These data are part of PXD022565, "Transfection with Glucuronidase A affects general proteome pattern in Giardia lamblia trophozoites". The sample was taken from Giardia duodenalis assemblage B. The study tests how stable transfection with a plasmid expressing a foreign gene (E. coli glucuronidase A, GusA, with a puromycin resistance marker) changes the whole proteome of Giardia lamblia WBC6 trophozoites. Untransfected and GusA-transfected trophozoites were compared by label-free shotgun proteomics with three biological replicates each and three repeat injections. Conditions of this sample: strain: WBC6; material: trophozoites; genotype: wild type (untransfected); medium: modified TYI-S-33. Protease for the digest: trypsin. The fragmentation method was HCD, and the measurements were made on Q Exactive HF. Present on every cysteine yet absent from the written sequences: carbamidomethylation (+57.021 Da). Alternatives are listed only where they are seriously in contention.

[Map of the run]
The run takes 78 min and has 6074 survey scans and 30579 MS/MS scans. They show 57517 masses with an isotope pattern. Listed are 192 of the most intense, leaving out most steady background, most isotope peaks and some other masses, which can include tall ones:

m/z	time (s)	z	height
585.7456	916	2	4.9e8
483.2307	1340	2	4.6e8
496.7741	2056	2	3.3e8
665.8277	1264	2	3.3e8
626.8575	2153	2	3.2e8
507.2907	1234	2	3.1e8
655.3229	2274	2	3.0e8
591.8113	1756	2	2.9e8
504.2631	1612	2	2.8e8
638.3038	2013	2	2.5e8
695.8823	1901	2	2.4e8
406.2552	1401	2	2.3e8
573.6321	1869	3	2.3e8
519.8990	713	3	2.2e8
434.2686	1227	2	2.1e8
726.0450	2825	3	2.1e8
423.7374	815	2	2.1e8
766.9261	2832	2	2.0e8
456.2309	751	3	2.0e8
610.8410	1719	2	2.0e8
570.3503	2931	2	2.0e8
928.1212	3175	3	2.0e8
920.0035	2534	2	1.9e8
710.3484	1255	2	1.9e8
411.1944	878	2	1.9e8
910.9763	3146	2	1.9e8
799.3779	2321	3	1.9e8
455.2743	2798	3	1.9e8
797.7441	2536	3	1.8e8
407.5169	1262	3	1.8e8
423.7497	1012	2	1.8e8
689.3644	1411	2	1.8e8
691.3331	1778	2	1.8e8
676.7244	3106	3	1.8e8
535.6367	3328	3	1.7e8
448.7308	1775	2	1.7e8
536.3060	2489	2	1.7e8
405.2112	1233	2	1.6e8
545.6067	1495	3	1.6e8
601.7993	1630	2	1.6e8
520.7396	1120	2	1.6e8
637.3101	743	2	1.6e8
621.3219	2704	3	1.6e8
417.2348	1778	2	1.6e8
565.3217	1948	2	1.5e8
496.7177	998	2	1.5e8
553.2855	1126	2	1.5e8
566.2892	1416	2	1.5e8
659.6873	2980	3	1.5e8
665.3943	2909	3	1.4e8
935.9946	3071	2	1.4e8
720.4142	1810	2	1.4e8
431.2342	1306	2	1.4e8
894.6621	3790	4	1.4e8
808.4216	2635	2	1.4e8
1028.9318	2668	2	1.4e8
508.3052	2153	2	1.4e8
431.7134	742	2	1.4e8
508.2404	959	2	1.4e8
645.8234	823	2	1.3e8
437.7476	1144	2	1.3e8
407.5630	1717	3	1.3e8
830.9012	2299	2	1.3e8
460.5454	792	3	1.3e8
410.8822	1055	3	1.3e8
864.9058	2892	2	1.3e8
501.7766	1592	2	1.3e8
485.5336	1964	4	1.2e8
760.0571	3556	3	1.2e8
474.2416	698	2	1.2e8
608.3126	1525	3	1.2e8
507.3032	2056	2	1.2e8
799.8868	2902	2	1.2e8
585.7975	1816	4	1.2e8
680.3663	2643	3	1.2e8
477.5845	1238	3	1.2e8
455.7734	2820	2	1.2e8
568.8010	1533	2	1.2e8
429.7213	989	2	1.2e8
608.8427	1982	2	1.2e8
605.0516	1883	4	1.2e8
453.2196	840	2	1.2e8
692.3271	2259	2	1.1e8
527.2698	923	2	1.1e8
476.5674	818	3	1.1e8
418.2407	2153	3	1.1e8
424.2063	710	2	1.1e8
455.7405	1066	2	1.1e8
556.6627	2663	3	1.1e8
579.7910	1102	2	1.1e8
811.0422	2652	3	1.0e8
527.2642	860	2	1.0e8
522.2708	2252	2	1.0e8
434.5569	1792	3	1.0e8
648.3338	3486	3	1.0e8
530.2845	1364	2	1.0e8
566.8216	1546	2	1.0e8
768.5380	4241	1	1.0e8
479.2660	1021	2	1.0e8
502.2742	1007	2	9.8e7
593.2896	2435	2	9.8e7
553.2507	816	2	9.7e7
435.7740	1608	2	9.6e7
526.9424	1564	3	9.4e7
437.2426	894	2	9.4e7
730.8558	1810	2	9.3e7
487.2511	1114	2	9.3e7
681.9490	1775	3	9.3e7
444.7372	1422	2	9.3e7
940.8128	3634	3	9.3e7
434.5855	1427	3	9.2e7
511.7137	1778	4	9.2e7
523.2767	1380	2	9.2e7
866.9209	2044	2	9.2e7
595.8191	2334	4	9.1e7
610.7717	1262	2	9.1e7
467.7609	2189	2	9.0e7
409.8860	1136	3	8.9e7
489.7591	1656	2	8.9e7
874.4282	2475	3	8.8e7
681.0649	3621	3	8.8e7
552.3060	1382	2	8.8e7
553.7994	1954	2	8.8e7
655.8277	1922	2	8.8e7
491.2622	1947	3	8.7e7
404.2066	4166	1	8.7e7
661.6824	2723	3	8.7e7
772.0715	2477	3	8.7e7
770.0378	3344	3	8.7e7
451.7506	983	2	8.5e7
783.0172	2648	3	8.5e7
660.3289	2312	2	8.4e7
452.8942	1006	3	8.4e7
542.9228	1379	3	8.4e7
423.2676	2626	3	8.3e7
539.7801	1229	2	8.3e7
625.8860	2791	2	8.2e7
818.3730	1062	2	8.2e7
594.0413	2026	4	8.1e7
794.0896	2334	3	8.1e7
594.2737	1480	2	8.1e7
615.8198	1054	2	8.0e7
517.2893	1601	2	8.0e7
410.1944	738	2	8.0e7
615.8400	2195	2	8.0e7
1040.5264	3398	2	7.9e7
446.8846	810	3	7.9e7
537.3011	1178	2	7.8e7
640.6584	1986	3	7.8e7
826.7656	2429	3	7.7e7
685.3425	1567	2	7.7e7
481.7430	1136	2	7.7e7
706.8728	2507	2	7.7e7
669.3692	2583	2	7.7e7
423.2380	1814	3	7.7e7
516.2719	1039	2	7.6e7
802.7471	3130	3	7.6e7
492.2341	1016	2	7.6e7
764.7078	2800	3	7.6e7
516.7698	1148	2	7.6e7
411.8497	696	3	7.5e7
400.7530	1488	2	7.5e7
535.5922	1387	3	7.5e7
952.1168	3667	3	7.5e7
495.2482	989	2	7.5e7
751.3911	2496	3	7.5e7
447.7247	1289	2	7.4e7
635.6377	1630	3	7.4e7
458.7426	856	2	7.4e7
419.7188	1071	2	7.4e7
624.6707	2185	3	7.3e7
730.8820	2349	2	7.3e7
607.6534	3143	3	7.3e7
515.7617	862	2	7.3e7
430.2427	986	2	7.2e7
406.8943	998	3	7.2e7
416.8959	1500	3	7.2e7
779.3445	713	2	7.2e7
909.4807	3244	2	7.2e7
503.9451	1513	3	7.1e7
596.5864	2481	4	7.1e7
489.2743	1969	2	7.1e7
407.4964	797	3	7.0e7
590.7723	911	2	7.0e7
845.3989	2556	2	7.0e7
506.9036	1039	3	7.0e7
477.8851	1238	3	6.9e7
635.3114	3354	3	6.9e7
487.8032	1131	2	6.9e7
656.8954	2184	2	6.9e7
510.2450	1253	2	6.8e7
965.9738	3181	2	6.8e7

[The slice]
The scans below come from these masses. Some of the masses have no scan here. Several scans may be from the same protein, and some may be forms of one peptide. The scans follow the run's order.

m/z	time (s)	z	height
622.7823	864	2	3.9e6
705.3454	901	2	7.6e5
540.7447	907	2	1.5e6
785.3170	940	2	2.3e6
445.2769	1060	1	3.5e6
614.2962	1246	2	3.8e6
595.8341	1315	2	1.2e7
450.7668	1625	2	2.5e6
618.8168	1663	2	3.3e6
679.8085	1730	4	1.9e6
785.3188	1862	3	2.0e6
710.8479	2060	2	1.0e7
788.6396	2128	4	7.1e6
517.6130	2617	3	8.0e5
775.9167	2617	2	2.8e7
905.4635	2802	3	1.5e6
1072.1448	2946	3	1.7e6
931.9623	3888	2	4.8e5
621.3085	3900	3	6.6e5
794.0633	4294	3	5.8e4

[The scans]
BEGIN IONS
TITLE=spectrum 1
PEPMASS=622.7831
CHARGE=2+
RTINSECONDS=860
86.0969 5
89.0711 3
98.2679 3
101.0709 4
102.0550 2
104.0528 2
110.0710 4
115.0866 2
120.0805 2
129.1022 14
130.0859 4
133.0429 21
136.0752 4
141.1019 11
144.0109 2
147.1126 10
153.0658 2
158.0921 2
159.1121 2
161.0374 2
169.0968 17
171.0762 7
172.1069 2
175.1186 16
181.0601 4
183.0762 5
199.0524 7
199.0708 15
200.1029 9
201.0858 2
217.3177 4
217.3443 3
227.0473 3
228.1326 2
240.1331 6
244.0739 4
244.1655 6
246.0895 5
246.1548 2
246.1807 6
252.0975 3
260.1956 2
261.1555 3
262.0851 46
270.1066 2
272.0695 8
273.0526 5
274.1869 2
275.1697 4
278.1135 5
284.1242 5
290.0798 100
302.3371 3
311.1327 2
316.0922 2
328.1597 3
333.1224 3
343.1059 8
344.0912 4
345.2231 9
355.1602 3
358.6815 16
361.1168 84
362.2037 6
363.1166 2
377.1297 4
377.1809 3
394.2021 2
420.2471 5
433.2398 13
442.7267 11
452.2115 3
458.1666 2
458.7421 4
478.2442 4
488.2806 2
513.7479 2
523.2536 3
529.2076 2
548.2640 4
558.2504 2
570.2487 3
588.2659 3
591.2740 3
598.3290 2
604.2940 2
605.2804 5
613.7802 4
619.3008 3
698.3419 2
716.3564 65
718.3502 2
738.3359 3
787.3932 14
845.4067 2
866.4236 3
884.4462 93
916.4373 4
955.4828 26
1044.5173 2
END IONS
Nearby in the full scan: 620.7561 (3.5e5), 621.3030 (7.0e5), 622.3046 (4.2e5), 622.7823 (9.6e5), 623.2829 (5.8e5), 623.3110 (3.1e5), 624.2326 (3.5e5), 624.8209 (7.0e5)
Putative peptide: CEAPAPADASGAK
Match confidence: firm
What each peak is: 147.1126 -> y1, 275.1697 -> y3, 362.2037 -> y4, 433.2398 -> y5, 548.2640 -> y6, 619.3008 -> y7, 716.3564 -> y8, 358.6815 -> y8++, 787.3932 -> y9, 394.2021 -> y9++, 884.4462 -> y10, 442.7267 -> y10++, 955.4828 -> y11, 478.2442 -> y11++, 290.0798 -> b2, 361.1168 -> b3, 458.1666 -> b4, 529.2076 -> b5, 129.1022 -> y1-H2O, 130.0859 -> y1-NH3, 698.3419 -> y8-H2O, 272.0695 -> b2-H2O, 343.1059 -> b3-H2O, 133.0429 -> a1, 262.0851 -> a2, 333.1224 -> a3, 613.7802 -> prec-H2O++, 141.1019 -> int AP-CO, 169.0968 -> int AP, 183.0762 -> int EA-H2O, 201.0858 -> int EA, 240.1331 -> int APA, 284.1242 -> int PAD, 355.1602 -> int APAD, 452.2115 -> int PAPAD, 523.2536 -> int PAPADA, 102.0550 -> imm(E)

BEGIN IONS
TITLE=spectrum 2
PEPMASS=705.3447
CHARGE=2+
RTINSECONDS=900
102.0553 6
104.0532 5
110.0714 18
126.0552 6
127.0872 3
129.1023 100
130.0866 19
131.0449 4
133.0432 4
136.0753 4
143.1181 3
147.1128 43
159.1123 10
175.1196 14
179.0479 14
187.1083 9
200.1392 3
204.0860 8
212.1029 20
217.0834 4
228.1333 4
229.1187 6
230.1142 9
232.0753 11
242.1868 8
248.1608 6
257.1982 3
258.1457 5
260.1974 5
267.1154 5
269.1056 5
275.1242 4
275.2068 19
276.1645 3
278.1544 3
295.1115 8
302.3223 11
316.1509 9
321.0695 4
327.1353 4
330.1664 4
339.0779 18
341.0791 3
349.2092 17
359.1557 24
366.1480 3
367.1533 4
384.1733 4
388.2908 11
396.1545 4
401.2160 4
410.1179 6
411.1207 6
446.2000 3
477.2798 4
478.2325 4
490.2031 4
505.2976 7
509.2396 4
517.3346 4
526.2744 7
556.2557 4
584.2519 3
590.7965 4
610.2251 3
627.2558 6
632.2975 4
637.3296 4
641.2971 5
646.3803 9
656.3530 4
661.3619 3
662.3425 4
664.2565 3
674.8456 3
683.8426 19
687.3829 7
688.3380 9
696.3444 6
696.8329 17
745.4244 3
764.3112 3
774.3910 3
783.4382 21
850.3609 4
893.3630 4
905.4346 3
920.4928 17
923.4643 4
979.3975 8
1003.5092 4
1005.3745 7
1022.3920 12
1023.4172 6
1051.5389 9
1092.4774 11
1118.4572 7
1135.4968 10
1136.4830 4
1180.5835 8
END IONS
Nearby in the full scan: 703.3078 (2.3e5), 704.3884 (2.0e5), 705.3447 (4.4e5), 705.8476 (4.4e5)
Putative peptide: no reliable match

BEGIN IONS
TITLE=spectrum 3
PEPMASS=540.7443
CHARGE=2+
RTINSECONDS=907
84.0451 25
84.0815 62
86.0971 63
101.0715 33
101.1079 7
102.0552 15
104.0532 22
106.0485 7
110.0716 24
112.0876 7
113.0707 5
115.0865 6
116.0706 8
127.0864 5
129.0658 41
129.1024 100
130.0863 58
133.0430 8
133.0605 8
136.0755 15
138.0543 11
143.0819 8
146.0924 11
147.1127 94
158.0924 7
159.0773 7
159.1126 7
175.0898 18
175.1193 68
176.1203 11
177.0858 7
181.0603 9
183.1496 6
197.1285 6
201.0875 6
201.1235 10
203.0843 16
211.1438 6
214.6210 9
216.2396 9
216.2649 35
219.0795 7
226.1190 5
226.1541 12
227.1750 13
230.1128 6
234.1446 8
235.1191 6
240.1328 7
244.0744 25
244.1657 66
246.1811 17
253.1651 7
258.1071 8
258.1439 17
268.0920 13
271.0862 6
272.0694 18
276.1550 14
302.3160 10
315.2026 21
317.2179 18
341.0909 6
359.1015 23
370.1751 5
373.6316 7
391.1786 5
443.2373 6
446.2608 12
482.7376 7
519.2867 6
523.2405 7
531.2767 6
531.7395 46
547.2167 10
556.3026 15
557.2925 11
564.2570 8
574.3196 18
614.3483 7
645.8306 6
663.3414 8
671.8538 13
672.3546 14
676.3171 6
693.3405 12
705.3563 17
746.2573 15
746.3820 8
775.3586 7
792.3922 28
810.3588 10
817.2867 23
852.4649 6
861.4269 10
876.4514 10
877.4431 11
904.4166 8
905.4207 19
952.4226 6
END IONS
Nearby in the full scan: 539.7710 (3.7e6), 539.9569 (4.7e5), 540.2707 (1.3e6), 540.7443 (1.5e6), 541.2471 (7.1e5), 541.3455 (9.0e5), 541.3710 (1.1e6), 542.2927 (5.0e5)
Putative peptide: QCSMQEAVK
Match confidence: firm
From: Kelch repeat-containing protein/ WD-repeat family protein (QR46_4255, A0A132NNX3)
What each peak is: 147.1127 -> y1, 246.1811 -> y2, 317.2179 -> y3, 446.2608 -> y4, 574.3196 -> y5, 705.3563 -> y6, 792.3922 -> y7, 952.4226 -> y8, 129.1024 -> y1-H2O, 130.0863 -> y1-NH3, 557.2925 -> y5-NH3, 775.3586 -> y7-NH3, 271.0862 -> b2-H2O, 272.0694 -> b2-NH3, 359.1015 -> b3-NH3, 746.2573 -> b6-H2O, 101.0715 -> a1, 531.7395 -> prec-H2O++, 84.0451 -> imm(E-H2O), 84.0815 -> imm(K-NH3), 101.1079 -> imm(K), 102.0552 -> imm(E), 104.0532 -> imm(M), 133.0430 -> imm(C(cam))

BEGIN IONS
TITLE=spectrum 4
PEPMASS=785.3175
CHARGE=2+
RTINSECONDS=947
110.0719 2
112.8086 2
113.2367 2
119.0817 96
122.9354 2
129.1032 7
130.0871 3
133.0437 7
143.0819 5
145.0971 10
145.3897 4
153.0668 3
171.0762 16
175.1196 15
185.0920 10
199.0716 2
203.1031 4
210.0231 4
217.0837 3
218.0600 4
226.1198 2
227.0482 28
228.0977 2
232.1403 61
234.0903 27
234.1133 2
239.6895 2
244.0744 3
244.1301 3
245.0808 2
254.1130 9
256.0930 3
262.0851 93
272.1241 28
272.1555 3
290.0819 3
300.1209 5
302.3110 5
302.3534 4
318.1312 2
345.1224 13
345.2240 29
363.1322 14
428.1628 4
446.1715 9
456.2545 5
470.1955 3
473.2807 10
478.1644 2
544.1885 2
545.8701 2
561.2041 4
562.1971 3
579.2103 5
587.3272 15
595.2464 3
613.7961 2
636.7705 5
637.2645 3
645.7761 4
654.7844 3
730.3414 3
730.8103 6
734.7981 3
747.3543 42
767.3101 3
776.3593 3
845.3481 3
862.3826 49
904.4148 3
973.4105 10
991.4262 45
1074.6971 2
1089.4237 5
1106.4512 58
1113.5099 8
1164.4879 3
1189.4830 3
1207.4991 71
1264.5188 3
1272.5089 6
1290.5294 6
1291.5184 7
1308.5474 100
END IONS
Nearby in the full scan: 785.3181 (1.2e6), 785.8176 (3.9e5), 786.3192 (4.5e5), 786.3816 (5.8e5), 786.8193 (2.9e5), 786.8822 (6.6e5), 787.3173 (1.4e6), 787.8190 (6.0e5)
Putative peptide: no confident match

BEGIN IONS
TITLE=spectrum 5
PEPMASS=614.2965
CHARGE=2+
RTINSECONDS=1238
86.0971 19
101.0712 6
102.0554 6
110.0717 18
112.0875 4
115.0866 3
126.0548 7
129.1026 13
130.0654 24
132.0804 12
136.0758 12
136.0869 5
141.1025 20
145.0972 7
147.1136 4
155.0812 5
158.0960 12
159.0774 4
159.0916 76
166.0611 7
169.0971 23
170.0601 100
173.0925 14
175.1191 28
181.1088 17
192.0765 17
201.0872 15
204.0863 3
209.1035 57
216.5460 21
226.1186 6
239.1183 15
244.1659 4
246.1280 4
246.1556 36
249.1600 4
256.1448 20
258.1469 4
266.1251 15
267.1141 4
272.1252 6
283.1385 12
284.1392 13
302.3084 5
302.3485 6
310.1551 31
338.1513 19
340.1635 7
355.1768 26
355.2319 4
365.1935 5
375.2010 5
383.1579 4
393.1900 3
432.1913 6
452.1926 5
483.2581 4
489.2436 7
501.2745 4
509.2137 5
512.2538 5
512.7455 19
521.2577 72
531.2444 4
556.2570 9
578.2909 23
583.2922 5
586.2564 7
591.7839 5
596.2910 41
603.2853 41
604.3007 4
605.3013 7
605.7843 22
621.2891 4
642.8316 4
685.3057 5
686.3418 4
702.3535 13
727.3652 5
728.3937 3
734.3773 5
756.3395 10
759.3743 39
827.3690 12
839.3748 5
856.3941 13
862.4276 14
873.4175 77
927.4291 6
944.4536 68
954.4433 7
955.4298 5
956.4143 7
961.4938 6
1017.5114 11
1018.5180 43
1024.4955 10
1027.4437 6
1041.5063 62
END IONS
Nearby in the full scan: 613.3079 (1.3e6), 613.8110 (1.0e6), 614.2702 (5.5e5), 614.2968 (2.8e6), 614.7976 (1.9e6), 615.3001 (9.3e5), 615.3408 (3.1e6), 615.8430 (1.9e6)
Putative peptide: WPANGVNNEAR
Match confidence: firm
What each peak is: 175.1191 -> y1, 246.1556 -> y2, 375.2010 -> y3, 489.2436 -> y4, 603.2853 -> y5, 702.3535 -> y6, 759.3743 -> y7, 873.4175 -> y8, 944.4536 -> y9, 1041.5063 -> y10, 521.2577 -> y10++, 284.1392 -> b2, 355.1768 -> b3, 586.2564 -> y5-NH3, 856.3941 -> y8-NH3, 927.4291 -> y9-NH3, 512.2538 -> y10-H2O++, 512.7455 -> y10-NH3++, 452.1926 -> b4-NH3, 509.2137 -> b5-NH3, 256.1448 -> a2, 605.7843 -> prec-NH3++, 141.1025 -> int PA-CO, 169.0971 -> int PA, 173.0925 -> int EA-CO, 201.0872 -> int EA, 283.1385 -> int PAN, 340.1635 -> int PANG, 102.0554 -> imm(E), 112.0875 -> imm(R-NH3), 159.0916 -> imm(W)

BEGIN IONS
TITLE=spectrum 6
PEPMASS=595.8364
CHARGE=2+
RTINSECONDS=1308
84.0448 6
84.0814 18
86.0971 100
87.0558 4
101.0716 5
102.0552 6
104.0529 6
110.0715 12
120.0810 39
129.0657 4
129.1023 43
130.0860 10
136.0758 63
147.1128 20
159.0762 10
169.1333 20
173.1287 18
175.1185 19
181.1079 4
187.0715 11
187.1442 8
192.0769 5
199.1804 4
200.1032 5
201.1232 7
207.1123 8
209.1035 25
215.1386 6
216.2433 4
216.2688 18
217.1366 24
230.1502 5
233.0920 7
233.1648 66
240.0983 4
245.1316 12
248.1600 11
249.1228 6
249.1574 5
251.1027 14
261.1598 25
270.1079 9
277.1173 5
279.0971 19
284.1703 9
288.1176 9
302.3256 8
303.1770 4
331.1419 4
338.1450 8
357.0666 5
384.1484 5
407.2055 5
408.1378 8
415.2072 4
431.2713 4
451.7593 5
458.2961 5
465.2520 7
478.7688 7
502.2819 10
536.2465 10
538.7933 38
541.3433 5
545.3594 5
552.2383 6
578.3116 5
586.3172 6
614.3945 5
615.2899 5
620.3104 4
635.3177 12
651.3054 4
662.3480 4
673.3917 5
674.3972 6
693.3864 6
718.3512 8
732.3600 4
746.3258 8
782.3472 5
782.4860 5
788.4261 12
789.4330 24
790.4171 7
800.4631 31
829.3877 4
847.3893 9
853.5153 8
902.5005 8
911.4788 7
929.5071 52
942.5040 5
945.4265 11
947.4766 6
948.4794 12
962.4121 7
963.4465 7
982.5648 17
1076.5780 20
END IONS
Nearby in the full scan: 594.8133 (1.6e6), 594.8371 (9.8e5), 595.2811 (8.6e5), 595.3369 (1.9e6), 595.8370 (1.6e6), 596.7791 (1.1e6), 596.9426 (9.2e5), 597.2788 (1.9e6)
Putative peptide: IFEGERPLTK picked at isotope +1
Match confidence: good
From: Cytosolic HSP70 (QR46_4664, A0A132NNL3)
What each peak is: 147.1128 -> y1, 248.1600 -> y2, 458.2961 -> y4, 614.3945 -> y5, 800.4631 -> y7, 929.5071 -> y8, 465.2520 -> y8++, 1076.5780 -> y9, 538.7933 -> y9++, 261.1598 -> b2, 732.3600 -> b6, 415.2072 -> b7++, 942.5040 -> b8, 129.1023 -> y1-H2O, 130.0860 -> y1-NH3, 230.1502 -> y2-H2O, 911.4788 -> y8-H2O, 233.1648 -> a2, 586.3172 -> prec-H2O++, 84.0448 -> imm(E-H2O), 84.0814 -> imm(K-NH3), 86.0971 -> imm(L/I), 102.0552 -> imm(E), 120.0810 -> imm(F)
Likely also present: AHEAIQPIGVR [z=2] - 175.1185 -> y1, 209.1035 -> b2, 338.1450 -> b3, 541.3433 -> y5, 782.4860 -> y7, 982.5648 -> y9

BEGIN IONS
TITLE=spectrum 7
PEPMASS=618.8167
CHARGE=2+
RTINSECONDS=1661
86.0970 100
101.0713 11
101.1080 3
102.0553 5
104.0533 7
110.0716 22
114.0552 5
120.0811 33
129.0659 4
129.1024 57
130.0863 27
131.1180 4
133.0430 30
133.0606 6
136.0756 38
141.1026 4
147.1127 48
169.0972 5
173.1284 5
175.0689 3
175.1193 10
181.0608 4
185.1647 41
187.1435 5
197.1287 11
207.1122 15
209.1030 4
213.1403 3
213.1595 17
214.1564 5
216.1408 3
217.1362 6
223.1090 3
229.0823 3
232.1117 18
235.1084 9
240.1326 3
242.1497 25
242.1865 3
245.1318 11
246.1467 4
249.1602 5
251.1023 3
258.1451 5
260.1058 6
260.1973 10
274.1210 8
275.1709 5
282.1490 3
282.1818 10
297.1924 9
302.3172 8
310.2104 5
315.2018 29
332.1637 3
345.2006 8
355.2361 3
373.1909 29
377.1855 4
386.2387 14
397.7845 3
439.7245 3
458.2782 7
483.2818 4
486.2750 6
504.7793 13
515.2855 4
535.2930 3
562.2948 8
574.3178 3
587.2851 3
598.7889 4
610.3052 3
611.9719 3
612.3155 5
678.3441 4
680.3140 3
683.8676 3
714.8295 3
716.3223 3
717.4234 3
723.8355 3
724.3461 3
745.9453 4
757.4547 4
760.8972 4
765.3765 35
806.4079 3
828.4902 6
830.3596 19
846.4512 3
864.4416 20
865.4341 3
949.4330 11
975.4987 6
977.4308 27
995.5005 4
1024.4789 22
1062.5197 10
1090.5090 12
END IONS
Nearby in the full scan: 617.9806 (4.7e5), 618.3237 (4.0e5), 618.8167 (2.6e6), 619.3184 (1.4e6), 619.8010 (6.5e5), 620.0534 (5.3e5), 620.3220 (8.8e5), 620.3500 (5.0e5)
Putative peptide: VLCVSYEAPAK
Match confidence: firm
What each peak is: 147.1127 -> y1, 315.2018 -> y3, 386.2387 -> y4, 515.2855 -> y5, 258.1451 -> y5++, 678.3441 -> y6, 765.3765 -> y7, 864.4416 -> y8, 1024.4789 -> y9, 213.1595 -> b2, 373.1909 -> b3, 1090.5090 -> b10, 129.1024 -> y1-H2O, 130.0863 -> y1-NH3, 297.1924 -> y3-H2O, 185.1647 -> a2, 345.2006 -> a3, 610.3052 -> prec-NH3++, 141.1026 -> int AP-CO, 169.0972 -> int AP, 223.1090 -> int SY-CO, 232.1117 -> int CV-CO, 240.1326 -> int APA, 251.1023 -> int SY, 260.1058 -> int CV, 274.1210 -> int LC, 86.0970 -> imm(L/I), 101.1080 -> imm(K), 102.0553 -> imm(E), 133.0430 -> imm(C(cam)), 136.0756 -> imm(Y)

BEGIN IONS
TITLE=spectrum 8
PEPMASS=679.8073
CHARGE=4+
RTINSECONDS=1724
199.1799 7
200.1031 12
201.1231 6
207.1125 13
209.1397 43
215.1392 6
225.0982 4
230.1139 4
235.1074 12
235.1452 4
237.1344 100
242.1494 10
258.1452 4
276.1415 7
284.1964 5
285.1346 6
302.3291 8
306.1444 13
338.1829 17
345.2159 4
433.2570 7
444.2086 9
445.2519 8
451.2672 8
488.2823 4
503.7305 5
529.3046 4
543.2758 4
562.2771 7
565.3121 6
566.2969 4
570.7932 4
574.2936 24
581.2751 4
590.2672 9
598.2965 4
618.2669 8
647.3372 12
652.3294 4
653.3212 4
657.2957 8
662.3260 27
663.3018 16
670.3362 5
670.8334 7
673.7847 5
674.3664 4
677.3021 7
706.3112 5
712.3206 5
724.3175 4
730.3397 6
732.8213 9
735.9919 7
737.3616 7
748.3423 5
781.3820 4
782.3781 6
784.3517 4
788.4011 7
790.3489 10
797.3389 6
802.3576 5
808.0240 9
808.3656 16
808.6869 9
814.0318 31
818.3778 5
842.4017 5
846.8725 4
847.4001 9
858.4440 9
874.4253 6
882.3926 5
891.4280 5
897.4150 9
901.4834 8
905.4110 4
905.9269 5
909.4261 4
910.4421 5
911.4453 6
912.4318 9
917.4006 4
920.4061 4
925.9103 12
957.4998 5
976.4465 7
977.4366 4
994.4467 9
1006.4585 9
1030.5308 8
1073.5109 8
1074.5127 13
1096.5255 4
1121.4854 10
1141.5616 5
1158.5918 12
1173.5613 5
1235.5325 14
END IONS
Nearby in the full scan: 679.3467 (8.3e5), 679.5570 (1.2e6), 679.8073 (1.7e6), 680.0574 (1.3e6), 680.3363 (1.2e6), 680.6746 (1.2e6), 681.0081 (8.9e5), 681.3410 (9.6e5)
Putative peptide: unassigned

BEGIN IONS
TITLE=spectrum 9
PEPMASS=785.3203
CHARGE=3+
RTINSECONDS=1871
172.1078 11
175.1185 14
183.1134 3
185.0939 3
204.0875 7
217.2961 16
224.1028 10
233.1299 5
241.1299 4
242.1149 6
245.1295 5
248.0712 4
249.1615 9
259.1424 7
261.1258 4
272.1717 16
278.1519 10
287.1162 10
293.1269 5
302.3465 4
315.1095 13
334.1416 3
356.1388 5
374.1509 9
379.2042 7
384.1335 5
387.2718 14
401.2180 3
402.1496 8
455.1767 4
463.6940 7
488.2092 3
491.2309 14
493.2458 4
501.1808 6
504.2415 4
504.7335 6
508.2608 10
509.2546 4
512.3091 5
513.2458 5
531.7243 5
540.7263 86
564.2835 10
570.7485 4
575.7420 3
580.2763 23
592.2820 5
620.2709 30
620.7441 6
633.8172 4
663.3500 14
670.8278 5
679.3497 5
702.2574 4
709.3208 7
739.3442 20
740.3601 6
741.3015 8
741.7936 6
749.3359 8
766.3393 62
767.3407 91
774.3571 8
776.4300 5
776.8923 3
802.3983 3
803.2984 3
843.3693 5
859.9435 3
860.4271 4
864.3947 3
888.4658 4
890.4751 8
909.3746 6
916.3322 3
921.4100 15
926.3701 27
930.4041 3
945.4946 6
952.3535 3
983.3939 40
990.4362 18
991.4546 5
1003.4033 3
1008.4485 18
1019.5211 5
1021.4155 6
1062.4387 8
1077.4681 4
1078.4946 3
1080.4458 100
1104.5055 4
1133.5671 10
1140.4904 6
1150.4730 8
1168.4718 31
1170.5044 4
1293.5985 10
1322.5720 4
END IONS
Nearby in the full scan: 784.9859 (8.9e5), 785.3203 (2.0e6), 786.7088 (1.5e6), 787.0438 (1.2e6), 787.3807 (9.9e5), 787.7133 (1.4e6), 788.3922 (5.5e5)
Putative peptide: no peptide assigned

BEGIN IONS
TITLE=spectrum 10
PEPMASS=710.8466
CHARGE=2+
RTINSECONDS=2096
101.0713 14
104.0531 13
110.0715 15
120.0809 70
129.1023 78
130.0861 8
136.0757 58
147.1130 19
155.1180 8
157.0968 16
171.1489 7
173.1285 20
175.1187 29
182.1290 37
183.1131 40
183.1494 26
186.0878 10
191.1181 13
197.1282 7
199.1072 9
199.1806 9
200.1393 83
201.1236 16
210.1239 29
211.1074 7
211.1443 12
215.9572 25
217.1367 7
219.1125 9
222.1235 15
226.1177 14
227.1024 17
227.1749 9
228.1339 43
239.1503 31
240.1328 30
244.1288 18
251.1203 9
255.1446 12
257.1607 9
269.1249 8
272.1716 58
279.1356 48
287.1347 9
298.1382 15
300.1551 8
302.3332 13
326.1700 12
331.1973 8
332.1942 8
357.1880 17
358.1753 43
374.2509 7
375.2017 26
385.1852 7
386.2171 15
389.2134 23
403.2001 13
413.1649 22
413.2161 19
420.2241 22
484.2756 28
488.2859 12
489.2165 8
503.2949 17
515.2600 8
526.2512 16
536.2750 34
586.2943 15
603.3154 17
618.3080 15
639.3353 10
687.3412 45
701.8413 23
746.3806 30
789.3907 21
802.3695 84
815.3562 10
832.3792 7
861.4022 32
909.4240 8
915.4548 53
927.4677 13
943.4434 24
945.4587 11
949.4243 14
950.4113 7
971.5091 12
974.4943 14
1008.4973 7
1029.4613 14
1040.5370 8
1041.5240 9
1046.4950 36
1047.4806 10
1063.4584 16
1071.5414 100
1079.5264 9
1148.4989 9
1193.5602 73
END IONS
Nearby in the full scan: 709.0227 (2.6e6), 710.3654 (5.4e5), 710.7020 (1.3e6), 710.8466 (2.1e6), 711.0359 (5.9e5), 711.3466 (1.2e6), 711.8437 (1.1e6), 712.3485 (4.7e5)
Putative peptide: QVFMIDTAENPR
Match confidence: firm
What each peak is: 175.1187 -> y1, 272.1716 -> y2, 386.2171 -> y3, 515.2600 -> y4, 586.2943 -> y5, 687.3412 -> y6, 802.3695 -> y7, 915.4548 -> y8, 1046.4950 -> y9, 1193.5602 -> y10, 228.1339 -> b2, 375.2017 -> b3, 255.1446 -> y2-NH3, 1029.4613 -> y9-NH3, 210.1239 -> b2-H2O, 211.1074 -> b2-NH3, 357.1880 -> b3-H2O, 358.1753 -> b3-NH3, 489.2165 -> b4-NH3, 101.0713 -> a1, 200.1393 -> a2, 701.8413 -> prec-H2O++, 104.0531 -> imm(M), 120.0809 -> imm(F)

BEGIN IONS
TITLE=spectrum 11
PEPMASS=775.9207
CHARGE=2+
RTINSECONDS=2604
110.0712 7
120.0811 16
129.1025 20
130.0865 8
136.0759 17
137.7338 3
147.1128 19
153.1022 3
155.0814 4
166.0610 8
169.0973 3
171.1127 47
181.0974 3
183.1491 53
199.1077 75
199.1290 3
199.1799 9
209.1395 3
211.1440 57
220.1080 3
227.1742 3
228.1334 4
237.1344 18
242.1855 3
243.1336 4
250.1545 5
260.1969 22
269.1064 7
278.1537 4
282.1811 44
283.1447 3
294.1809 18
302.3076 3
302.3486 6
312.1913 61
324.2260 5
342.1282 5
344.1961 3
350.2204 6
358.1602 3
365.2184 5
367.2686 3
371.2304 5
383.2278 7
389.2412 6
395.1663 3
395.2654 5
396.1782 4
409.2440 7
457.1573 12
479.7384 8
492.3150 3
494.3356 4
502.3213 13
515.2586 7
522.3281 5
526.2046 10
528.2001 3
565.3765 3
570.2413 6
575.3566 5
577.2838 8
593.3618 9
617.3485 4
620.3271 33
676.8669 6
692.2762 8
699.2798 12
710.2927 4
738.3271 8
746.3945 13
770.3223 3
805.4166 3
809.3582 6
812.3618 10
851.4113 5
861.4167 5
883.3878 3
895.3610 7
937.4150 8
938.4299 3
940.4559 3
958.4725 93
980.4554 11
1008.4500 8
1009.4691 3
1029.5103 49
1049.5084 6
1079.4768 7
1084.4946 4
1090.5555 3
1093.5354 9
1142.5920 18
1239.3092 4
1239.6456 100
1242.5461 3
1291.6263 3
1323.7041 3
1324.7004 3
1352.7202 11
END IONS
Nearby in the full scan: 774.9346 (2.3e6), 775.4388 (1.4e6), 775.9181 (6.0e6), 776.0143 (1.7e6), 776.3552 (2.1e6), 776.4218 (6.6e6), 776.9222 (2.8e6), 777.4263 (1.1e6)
Putative peptide: TPLPLAPDEDLELK
Match confidence: firm
What each peak is: 147.1128 -> y1, 260.1969 -> y2, 389.2412 -> y3, 502.3213 -> y4, 617.3485 -> y5, 746.3945 -> y6, 861.4167 -> y7, 958.4725 -> y8, 479.7384 -> y8++, 1029.5103 -> y9, 515.2586 -> y9++, 1142.5920 -> y10, 1239.6456 -> y11, 620.3271 -> y11++, 1352.7202 -> y12, 676.8669 -> y12++, 199.1077 -> b2, 312.1913 -> b3, 409.2440 -> b4, 522.3281 -> b5, 593.3618 -> b6, 1049.5084 -> b10, 1291.6263 -> b12, 129.1025 -> y1-H2O, 130.0865 -> y1-NH3, 242.1855 -> y2-H2O, 371.2304 -> y3-H2O, 940.4559 -> y8-H2O, 181.0974 -> b2-H2O, 294.1809 -> b3-H2O, 575.3566 -> b6-H2O, 171.1127 -> a2, 494.3356 -> a5, 169.0973 -> int AP, 183.1491 -> int PL-CO, 211.1440 -> int PL, 243.1336 -> int LE, 282.1811 -> int PLA, 324.2260 -> int LPL, 342.1282 -> int PDE, 358.1602 -> int EDL, 395.2654 -> int LPLA, 457.1573 -> int PDED, 492.3150 -> int PLPLA, 570.2413 -> int PDEDL, 699.2798 -> int PDEDLE
Likely also present: MHAADPSVQFYALNCDDMLK [z=3] - 269.1064 -> b2, 526.2046 -> b5, 710.2927 -> b7, 809.3582 -> b8, 895.3610 -> y7, 937.4150 -> b9, 1008.4500 -> y8, 1242.5461 -> y10

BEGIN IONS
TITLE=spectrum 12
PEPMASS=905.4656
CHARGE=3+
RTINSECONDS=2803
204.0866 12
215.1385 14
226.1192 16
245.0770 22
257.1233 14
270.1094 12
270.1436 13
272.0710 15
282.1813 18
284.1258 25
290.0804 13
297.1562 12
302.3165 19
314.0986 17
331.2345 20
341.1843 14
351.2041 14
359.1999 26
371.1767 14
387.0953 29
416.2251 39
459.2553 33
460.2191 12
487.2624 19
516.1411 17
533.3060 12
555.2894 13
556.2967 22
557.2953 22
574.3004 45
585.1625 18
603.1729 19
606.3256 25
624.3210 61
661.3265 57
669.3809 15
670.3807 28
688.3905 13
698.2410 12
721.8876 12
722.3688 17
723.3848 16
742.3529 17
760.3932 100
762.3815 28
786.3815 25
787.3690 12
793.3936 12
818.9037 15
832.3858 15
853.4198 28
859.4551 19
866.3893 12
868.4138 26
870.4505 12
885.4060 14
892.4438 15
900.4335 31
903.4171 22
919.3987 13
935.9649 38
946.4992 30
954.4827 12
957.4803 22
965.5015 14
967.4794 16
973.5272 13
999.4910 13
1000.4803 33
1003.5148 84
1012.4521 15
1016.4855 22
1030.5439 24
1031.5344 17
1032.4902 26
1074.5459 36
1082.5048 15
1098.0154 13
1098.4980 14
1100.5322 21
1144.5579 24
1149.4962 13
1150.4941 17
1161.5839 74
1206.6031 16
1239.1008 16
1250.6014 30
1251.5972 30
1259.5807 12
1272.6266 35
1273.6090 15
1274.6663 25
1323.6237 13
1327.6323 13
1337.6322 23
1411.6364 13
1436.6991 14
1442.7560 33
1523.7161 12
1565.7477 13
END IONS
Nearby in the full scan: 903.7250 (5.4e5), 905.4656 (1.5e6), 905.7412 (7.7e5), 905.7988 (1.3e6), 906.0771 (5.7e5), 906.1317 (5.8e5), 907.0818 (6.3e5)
Putative peptide: SGITMNDLALQQPALSAGSVVSSAGPSR
Match confidence: firm
What each peak is: 359.1999 -> y3, 416.2251 -> y4, 487.2624 -> y5, 574.3004 -> y6, 661.3265 -> y7, 760.3932 -> y8, 859.4551 -> y9, 946.4992 -> y10, 1003.5148 -> y11, 1074.5459 -> y12, 1161.5839 -> y13, 1274.6663 -> y14, 1442.7560 -> y16, 721.8876 -> y16++, 832.3858 -> b8, 903.4171 -> b9, 1144.5579 -> b11, 1272.6266 -> b12, 341.1843 -> b4-H2O, 885.4060 -> b9-H2O, 999.4910 -> b10-NH3, 226.1192 -> int AGP, 282.1813 -> int PAL, 297.1562 -> int QPA, 460.2191 -> int ITMN

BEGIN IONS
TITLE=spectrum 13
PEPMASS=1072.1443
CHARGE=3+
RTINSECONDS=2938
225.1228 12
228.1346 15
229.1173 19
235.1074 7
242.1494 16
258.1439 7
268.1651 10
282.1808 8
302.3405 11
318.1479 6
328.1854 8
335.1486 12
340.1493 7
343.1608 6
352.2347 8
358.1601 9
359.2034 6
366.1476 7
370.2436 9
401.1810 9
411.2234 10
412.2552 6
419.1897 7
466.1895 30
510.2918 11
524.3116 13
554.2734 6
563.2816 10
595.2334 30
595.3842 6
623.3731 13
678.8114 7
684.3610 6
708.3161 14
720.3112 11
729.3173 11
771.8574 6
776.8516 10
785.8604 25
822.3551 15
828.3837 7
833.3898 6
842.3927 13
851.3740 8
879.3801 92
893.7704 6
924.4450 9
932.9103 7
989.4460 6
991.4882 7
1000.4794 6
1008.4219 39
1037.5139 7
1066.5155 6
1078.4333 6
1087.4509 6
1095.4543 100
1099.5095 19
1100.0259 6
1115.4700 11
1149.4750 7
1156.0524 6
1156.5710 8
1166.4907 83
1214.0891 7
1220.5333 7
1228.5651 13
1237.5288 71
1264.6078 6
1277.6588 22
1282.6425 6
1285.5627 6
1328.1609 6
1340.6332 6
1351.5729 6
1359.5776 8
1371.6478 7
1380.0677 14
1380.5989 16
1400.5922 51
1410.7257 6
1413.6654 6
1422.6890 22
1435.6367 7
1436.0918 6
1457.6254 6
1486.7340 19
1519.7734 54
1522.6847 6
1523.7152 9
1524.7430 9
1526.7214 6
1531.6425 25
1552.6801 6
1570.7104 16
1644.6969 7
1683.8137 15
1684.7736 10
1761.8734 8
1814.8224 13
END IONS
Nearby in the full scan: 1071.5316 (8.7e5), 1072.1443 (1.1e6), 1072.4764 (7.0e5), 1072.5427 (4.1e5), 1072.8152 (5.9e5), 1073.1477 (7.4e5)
Putative peptide: IDVQGGLQDDHGYTALMYAASEGNLEMCR
Match confidence: firm
What each peak is: 335.1486 -> y2, 466.1895 -> y3, 595.2334 -> y4, 708.3161 -> y5, 822.3551 -> y6, 879.3801 -> y7, 1008.4219 -> y8, 1095.4543 -> y9, 1166.4907 -> y10, 1237.5288 -> y11, 1400.5922 -> y12, 1531.6425 -> y13, 1644.6969 -> y14, 1351.5729 -> y24++, 229.1173 -> b2, 328.1854 -> b3, 1570.7104 -> b15, 785.8604 -> b15++, 1683.8137 -> b16, 842.3927 -> b16++, 1814.8224 -> b17, 989.4460 -> b18++, 1078.4333 -> y9-NH3, 1149.4750 -> y10-NH3, 1380.5989 -> b13-H2O, 1552.6801 -> b15-H2O, 776.8516 -> b15-H2O++, 833.3898 -> b16-H2O++, 228.1346 -> int VQ, 235.1074 -> int YA, 242.1494 -> int LQ, 343.1608 -> int DVQ, 366.1476 -> int MYA

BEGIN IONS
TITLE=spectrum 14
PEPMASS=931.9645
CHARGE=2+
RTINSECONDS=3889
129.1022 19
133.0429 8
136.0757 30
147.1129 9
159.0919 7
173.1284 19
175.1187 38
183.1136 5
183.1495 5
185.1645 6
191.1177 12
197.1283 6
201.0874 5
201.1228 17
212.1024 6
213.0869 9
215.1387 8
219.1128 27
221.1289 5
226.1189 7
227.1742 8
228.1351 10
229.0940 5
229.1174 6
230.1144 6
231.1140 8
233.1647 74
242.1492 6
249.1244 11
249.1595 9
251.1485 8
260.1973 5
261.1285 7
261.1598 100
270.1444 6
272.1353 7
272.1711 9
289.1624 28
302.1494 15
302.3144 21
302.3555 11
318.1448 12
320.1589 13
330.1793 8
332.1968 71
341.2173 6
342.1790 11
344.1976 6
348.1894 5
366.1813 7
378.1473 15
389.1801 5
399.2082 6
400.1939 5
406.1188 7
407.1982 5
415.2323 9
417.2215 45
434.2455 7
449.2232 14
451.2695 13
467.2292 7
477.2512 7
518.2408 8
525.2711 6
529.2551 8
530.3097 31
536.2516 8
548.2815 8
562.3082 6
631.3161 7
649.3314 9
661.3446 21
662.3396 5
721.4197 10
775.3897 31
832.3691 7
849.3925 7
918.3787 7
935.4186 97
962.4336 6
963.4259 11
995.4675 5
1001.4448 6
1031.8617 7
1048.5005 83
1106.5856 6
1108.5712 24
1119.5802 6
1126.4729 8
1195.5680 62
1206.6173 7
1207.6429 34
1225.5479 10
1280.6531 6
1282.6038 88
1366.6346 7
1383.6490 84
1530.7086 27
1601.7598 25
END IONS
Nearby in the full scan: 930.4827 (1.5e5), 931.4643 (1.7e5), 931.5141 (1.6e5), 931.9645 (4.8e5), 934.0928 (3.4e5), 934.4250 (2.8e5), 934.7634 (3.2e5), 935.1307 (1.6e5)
Putative peptide: IFAFTSFLCNMIQNR picked at isotope +1
Match confidence: firm
What each peak is: 175.1187 -> y1, 289.1624 -> y2, 417.2215 -> y3, 530.3097 -> y4, 661.3446 -> y5, 775.3897 -> y6, 935.4186 -> y7, 1048.5005 -> y8, 1195.5680 -> y9, 1282.6038 -> y10, 1383.6490 -> y11, 1530.7086 -> y12, 1601.7598 -> y13, 261.1598 -> b2, 332.1968 -> b3, 272.1353 -> y2-NH3, 399.2082 -> y3-H2O, 400.1939 -> y3-NH3, 1366.6346 -> y11-NH3, 562.3082 -> b5-H2O, 649.3314 -> b6-H2O, 233.1647 -> a2, 191.1177 -> int FA-CO, 219.1128 -> int FA, 221.1289 -> int FT-CO, 231.1140 -> int FT-H2O, 242.1492 -> int IQ, 249.1244 -> int FT, 302.1494 -> int AFT-H2O, 320.1589 -> int AFT, 330.1793 -> int SFL-H2O, 348.1894 -> int SFL, 366.1813 -> int FAF, 406.1188 -> int CNM, 467.2292 -> int FAFT, 133.0429 -> imm(C(cam))

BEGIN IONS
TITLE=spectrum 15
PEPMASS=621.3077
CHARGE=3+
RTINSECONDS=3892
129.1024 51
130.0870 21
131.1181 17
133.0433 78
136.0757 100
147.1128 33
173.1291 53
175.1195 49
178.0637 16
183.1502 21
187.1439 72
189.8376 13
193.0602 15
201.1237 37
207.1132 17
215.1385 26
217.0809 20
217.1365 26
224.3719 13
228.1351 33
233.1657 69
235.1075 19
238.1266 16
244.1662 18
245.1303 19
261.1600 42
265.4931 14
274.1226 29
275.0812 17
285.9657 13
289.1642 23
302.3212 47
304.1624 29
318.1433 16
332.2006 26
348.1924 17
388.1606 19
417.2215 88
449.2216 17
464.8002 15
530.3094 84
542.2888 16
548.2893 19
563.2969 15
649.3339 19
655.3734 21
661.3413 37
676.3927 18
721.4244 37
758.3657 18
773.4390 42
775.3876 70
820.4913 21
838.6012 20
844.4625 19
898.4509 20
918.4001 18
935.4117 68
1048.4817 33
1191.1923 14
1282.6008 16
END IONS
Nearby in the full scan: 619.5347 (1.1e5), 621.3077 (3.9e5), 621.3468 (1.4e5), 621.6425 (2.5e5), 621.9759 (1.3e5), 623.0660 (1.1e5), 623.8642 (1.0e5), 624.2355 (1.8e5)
Putative peptide: IFAFTSFLCNMIQNR
Match confidence: firm
What each peak is: 175.1195 -> y1, 289.1642 -> y2, 417.2215 -> y3, 530.3094 -> y4, 661.3413 -> y5, 775.3876 -> y6, 935.4117 -> y7, 1048.4817 -> y8, 1282.6008 -> y10, 261.1600 -> b2, 332.2006 -> b3, 758.3657 -> y6-NH3, 918.4001 -> y7-NH3, 649.3339 -> b6-H2O, 233.1657 -> a2, 348.1924 -> int SFL, 133.0433 -> imm(C(cam))

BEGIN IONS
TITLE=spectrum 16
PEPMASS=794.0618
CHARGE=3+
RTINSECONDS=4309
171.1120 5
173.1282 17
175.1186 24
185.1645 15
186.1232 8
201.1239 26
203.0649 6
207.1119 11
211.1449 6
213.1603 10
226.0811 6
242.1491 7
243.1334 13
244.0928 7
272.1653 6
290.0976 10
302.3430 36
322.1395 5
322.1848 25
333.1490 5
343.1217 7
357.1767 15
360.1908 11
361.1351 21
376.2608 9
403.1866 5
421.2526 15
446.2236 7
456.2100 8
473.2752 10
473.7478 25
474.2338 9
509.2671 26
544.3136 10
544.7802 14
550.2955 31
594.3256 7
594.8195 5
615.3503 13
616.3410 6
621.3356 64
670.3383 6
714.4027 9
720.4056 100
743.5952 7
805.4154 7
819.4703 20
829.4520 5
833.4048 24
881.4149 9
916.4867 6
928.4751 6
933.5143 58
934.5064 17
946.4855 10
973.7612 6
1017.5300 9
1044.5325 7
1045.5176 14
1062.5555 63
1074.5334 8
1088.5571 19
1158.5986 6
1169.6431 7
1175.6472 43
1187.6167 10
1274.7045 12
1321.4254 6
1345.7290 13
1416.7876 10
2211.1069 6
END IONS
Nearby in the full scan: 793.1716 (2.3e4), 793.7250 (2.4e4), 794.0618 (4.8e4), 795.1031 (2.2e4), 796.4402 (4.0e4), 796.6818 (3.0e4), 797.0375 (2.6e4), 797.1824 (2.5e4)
Putative peptide: no reliable match

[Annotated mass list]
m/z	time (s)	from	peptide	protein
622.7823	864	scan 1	CEAPAPADASGAK	-
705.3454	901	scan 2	unknown	-
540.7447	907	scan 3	QCSMQEAVK	Kelch repeat-containing protein/ WD-repeat family protein (A0A132NNX3)
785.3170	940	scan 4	unknown	-
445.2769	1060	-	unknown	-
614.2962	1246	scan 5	WPANGVNNEAR	-
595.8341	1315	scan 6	IFEGERPLTK picked at isotope +1	Cytosolic HSP70 (A0A132NNL3)
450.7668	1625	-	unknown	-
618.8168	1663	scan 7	VLCVSYEAPAK	-
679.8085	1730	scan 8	unknown	-
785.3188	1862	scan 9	unknown	-
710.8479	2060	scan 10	QVFMIDTAENPR	-
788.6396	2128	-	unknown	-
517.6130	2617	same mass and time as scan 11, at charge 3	TPLPLAPDEDLELK	-
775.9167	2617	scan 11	TPLPLAPDEDLELK	-
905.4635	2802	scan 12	SGITMNDLALQQPALSAGSVVSSAGPSR	-
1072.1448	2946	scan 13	IDVQGGLQDDHGYTALMYAASEGNLEMCR	-
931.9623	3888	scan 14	IFAFTSFLCNMIQNR picked at isotope +1	-
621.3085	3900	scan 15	IFAFTSFLCNMIQNR	-
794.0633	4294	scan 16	unknown	-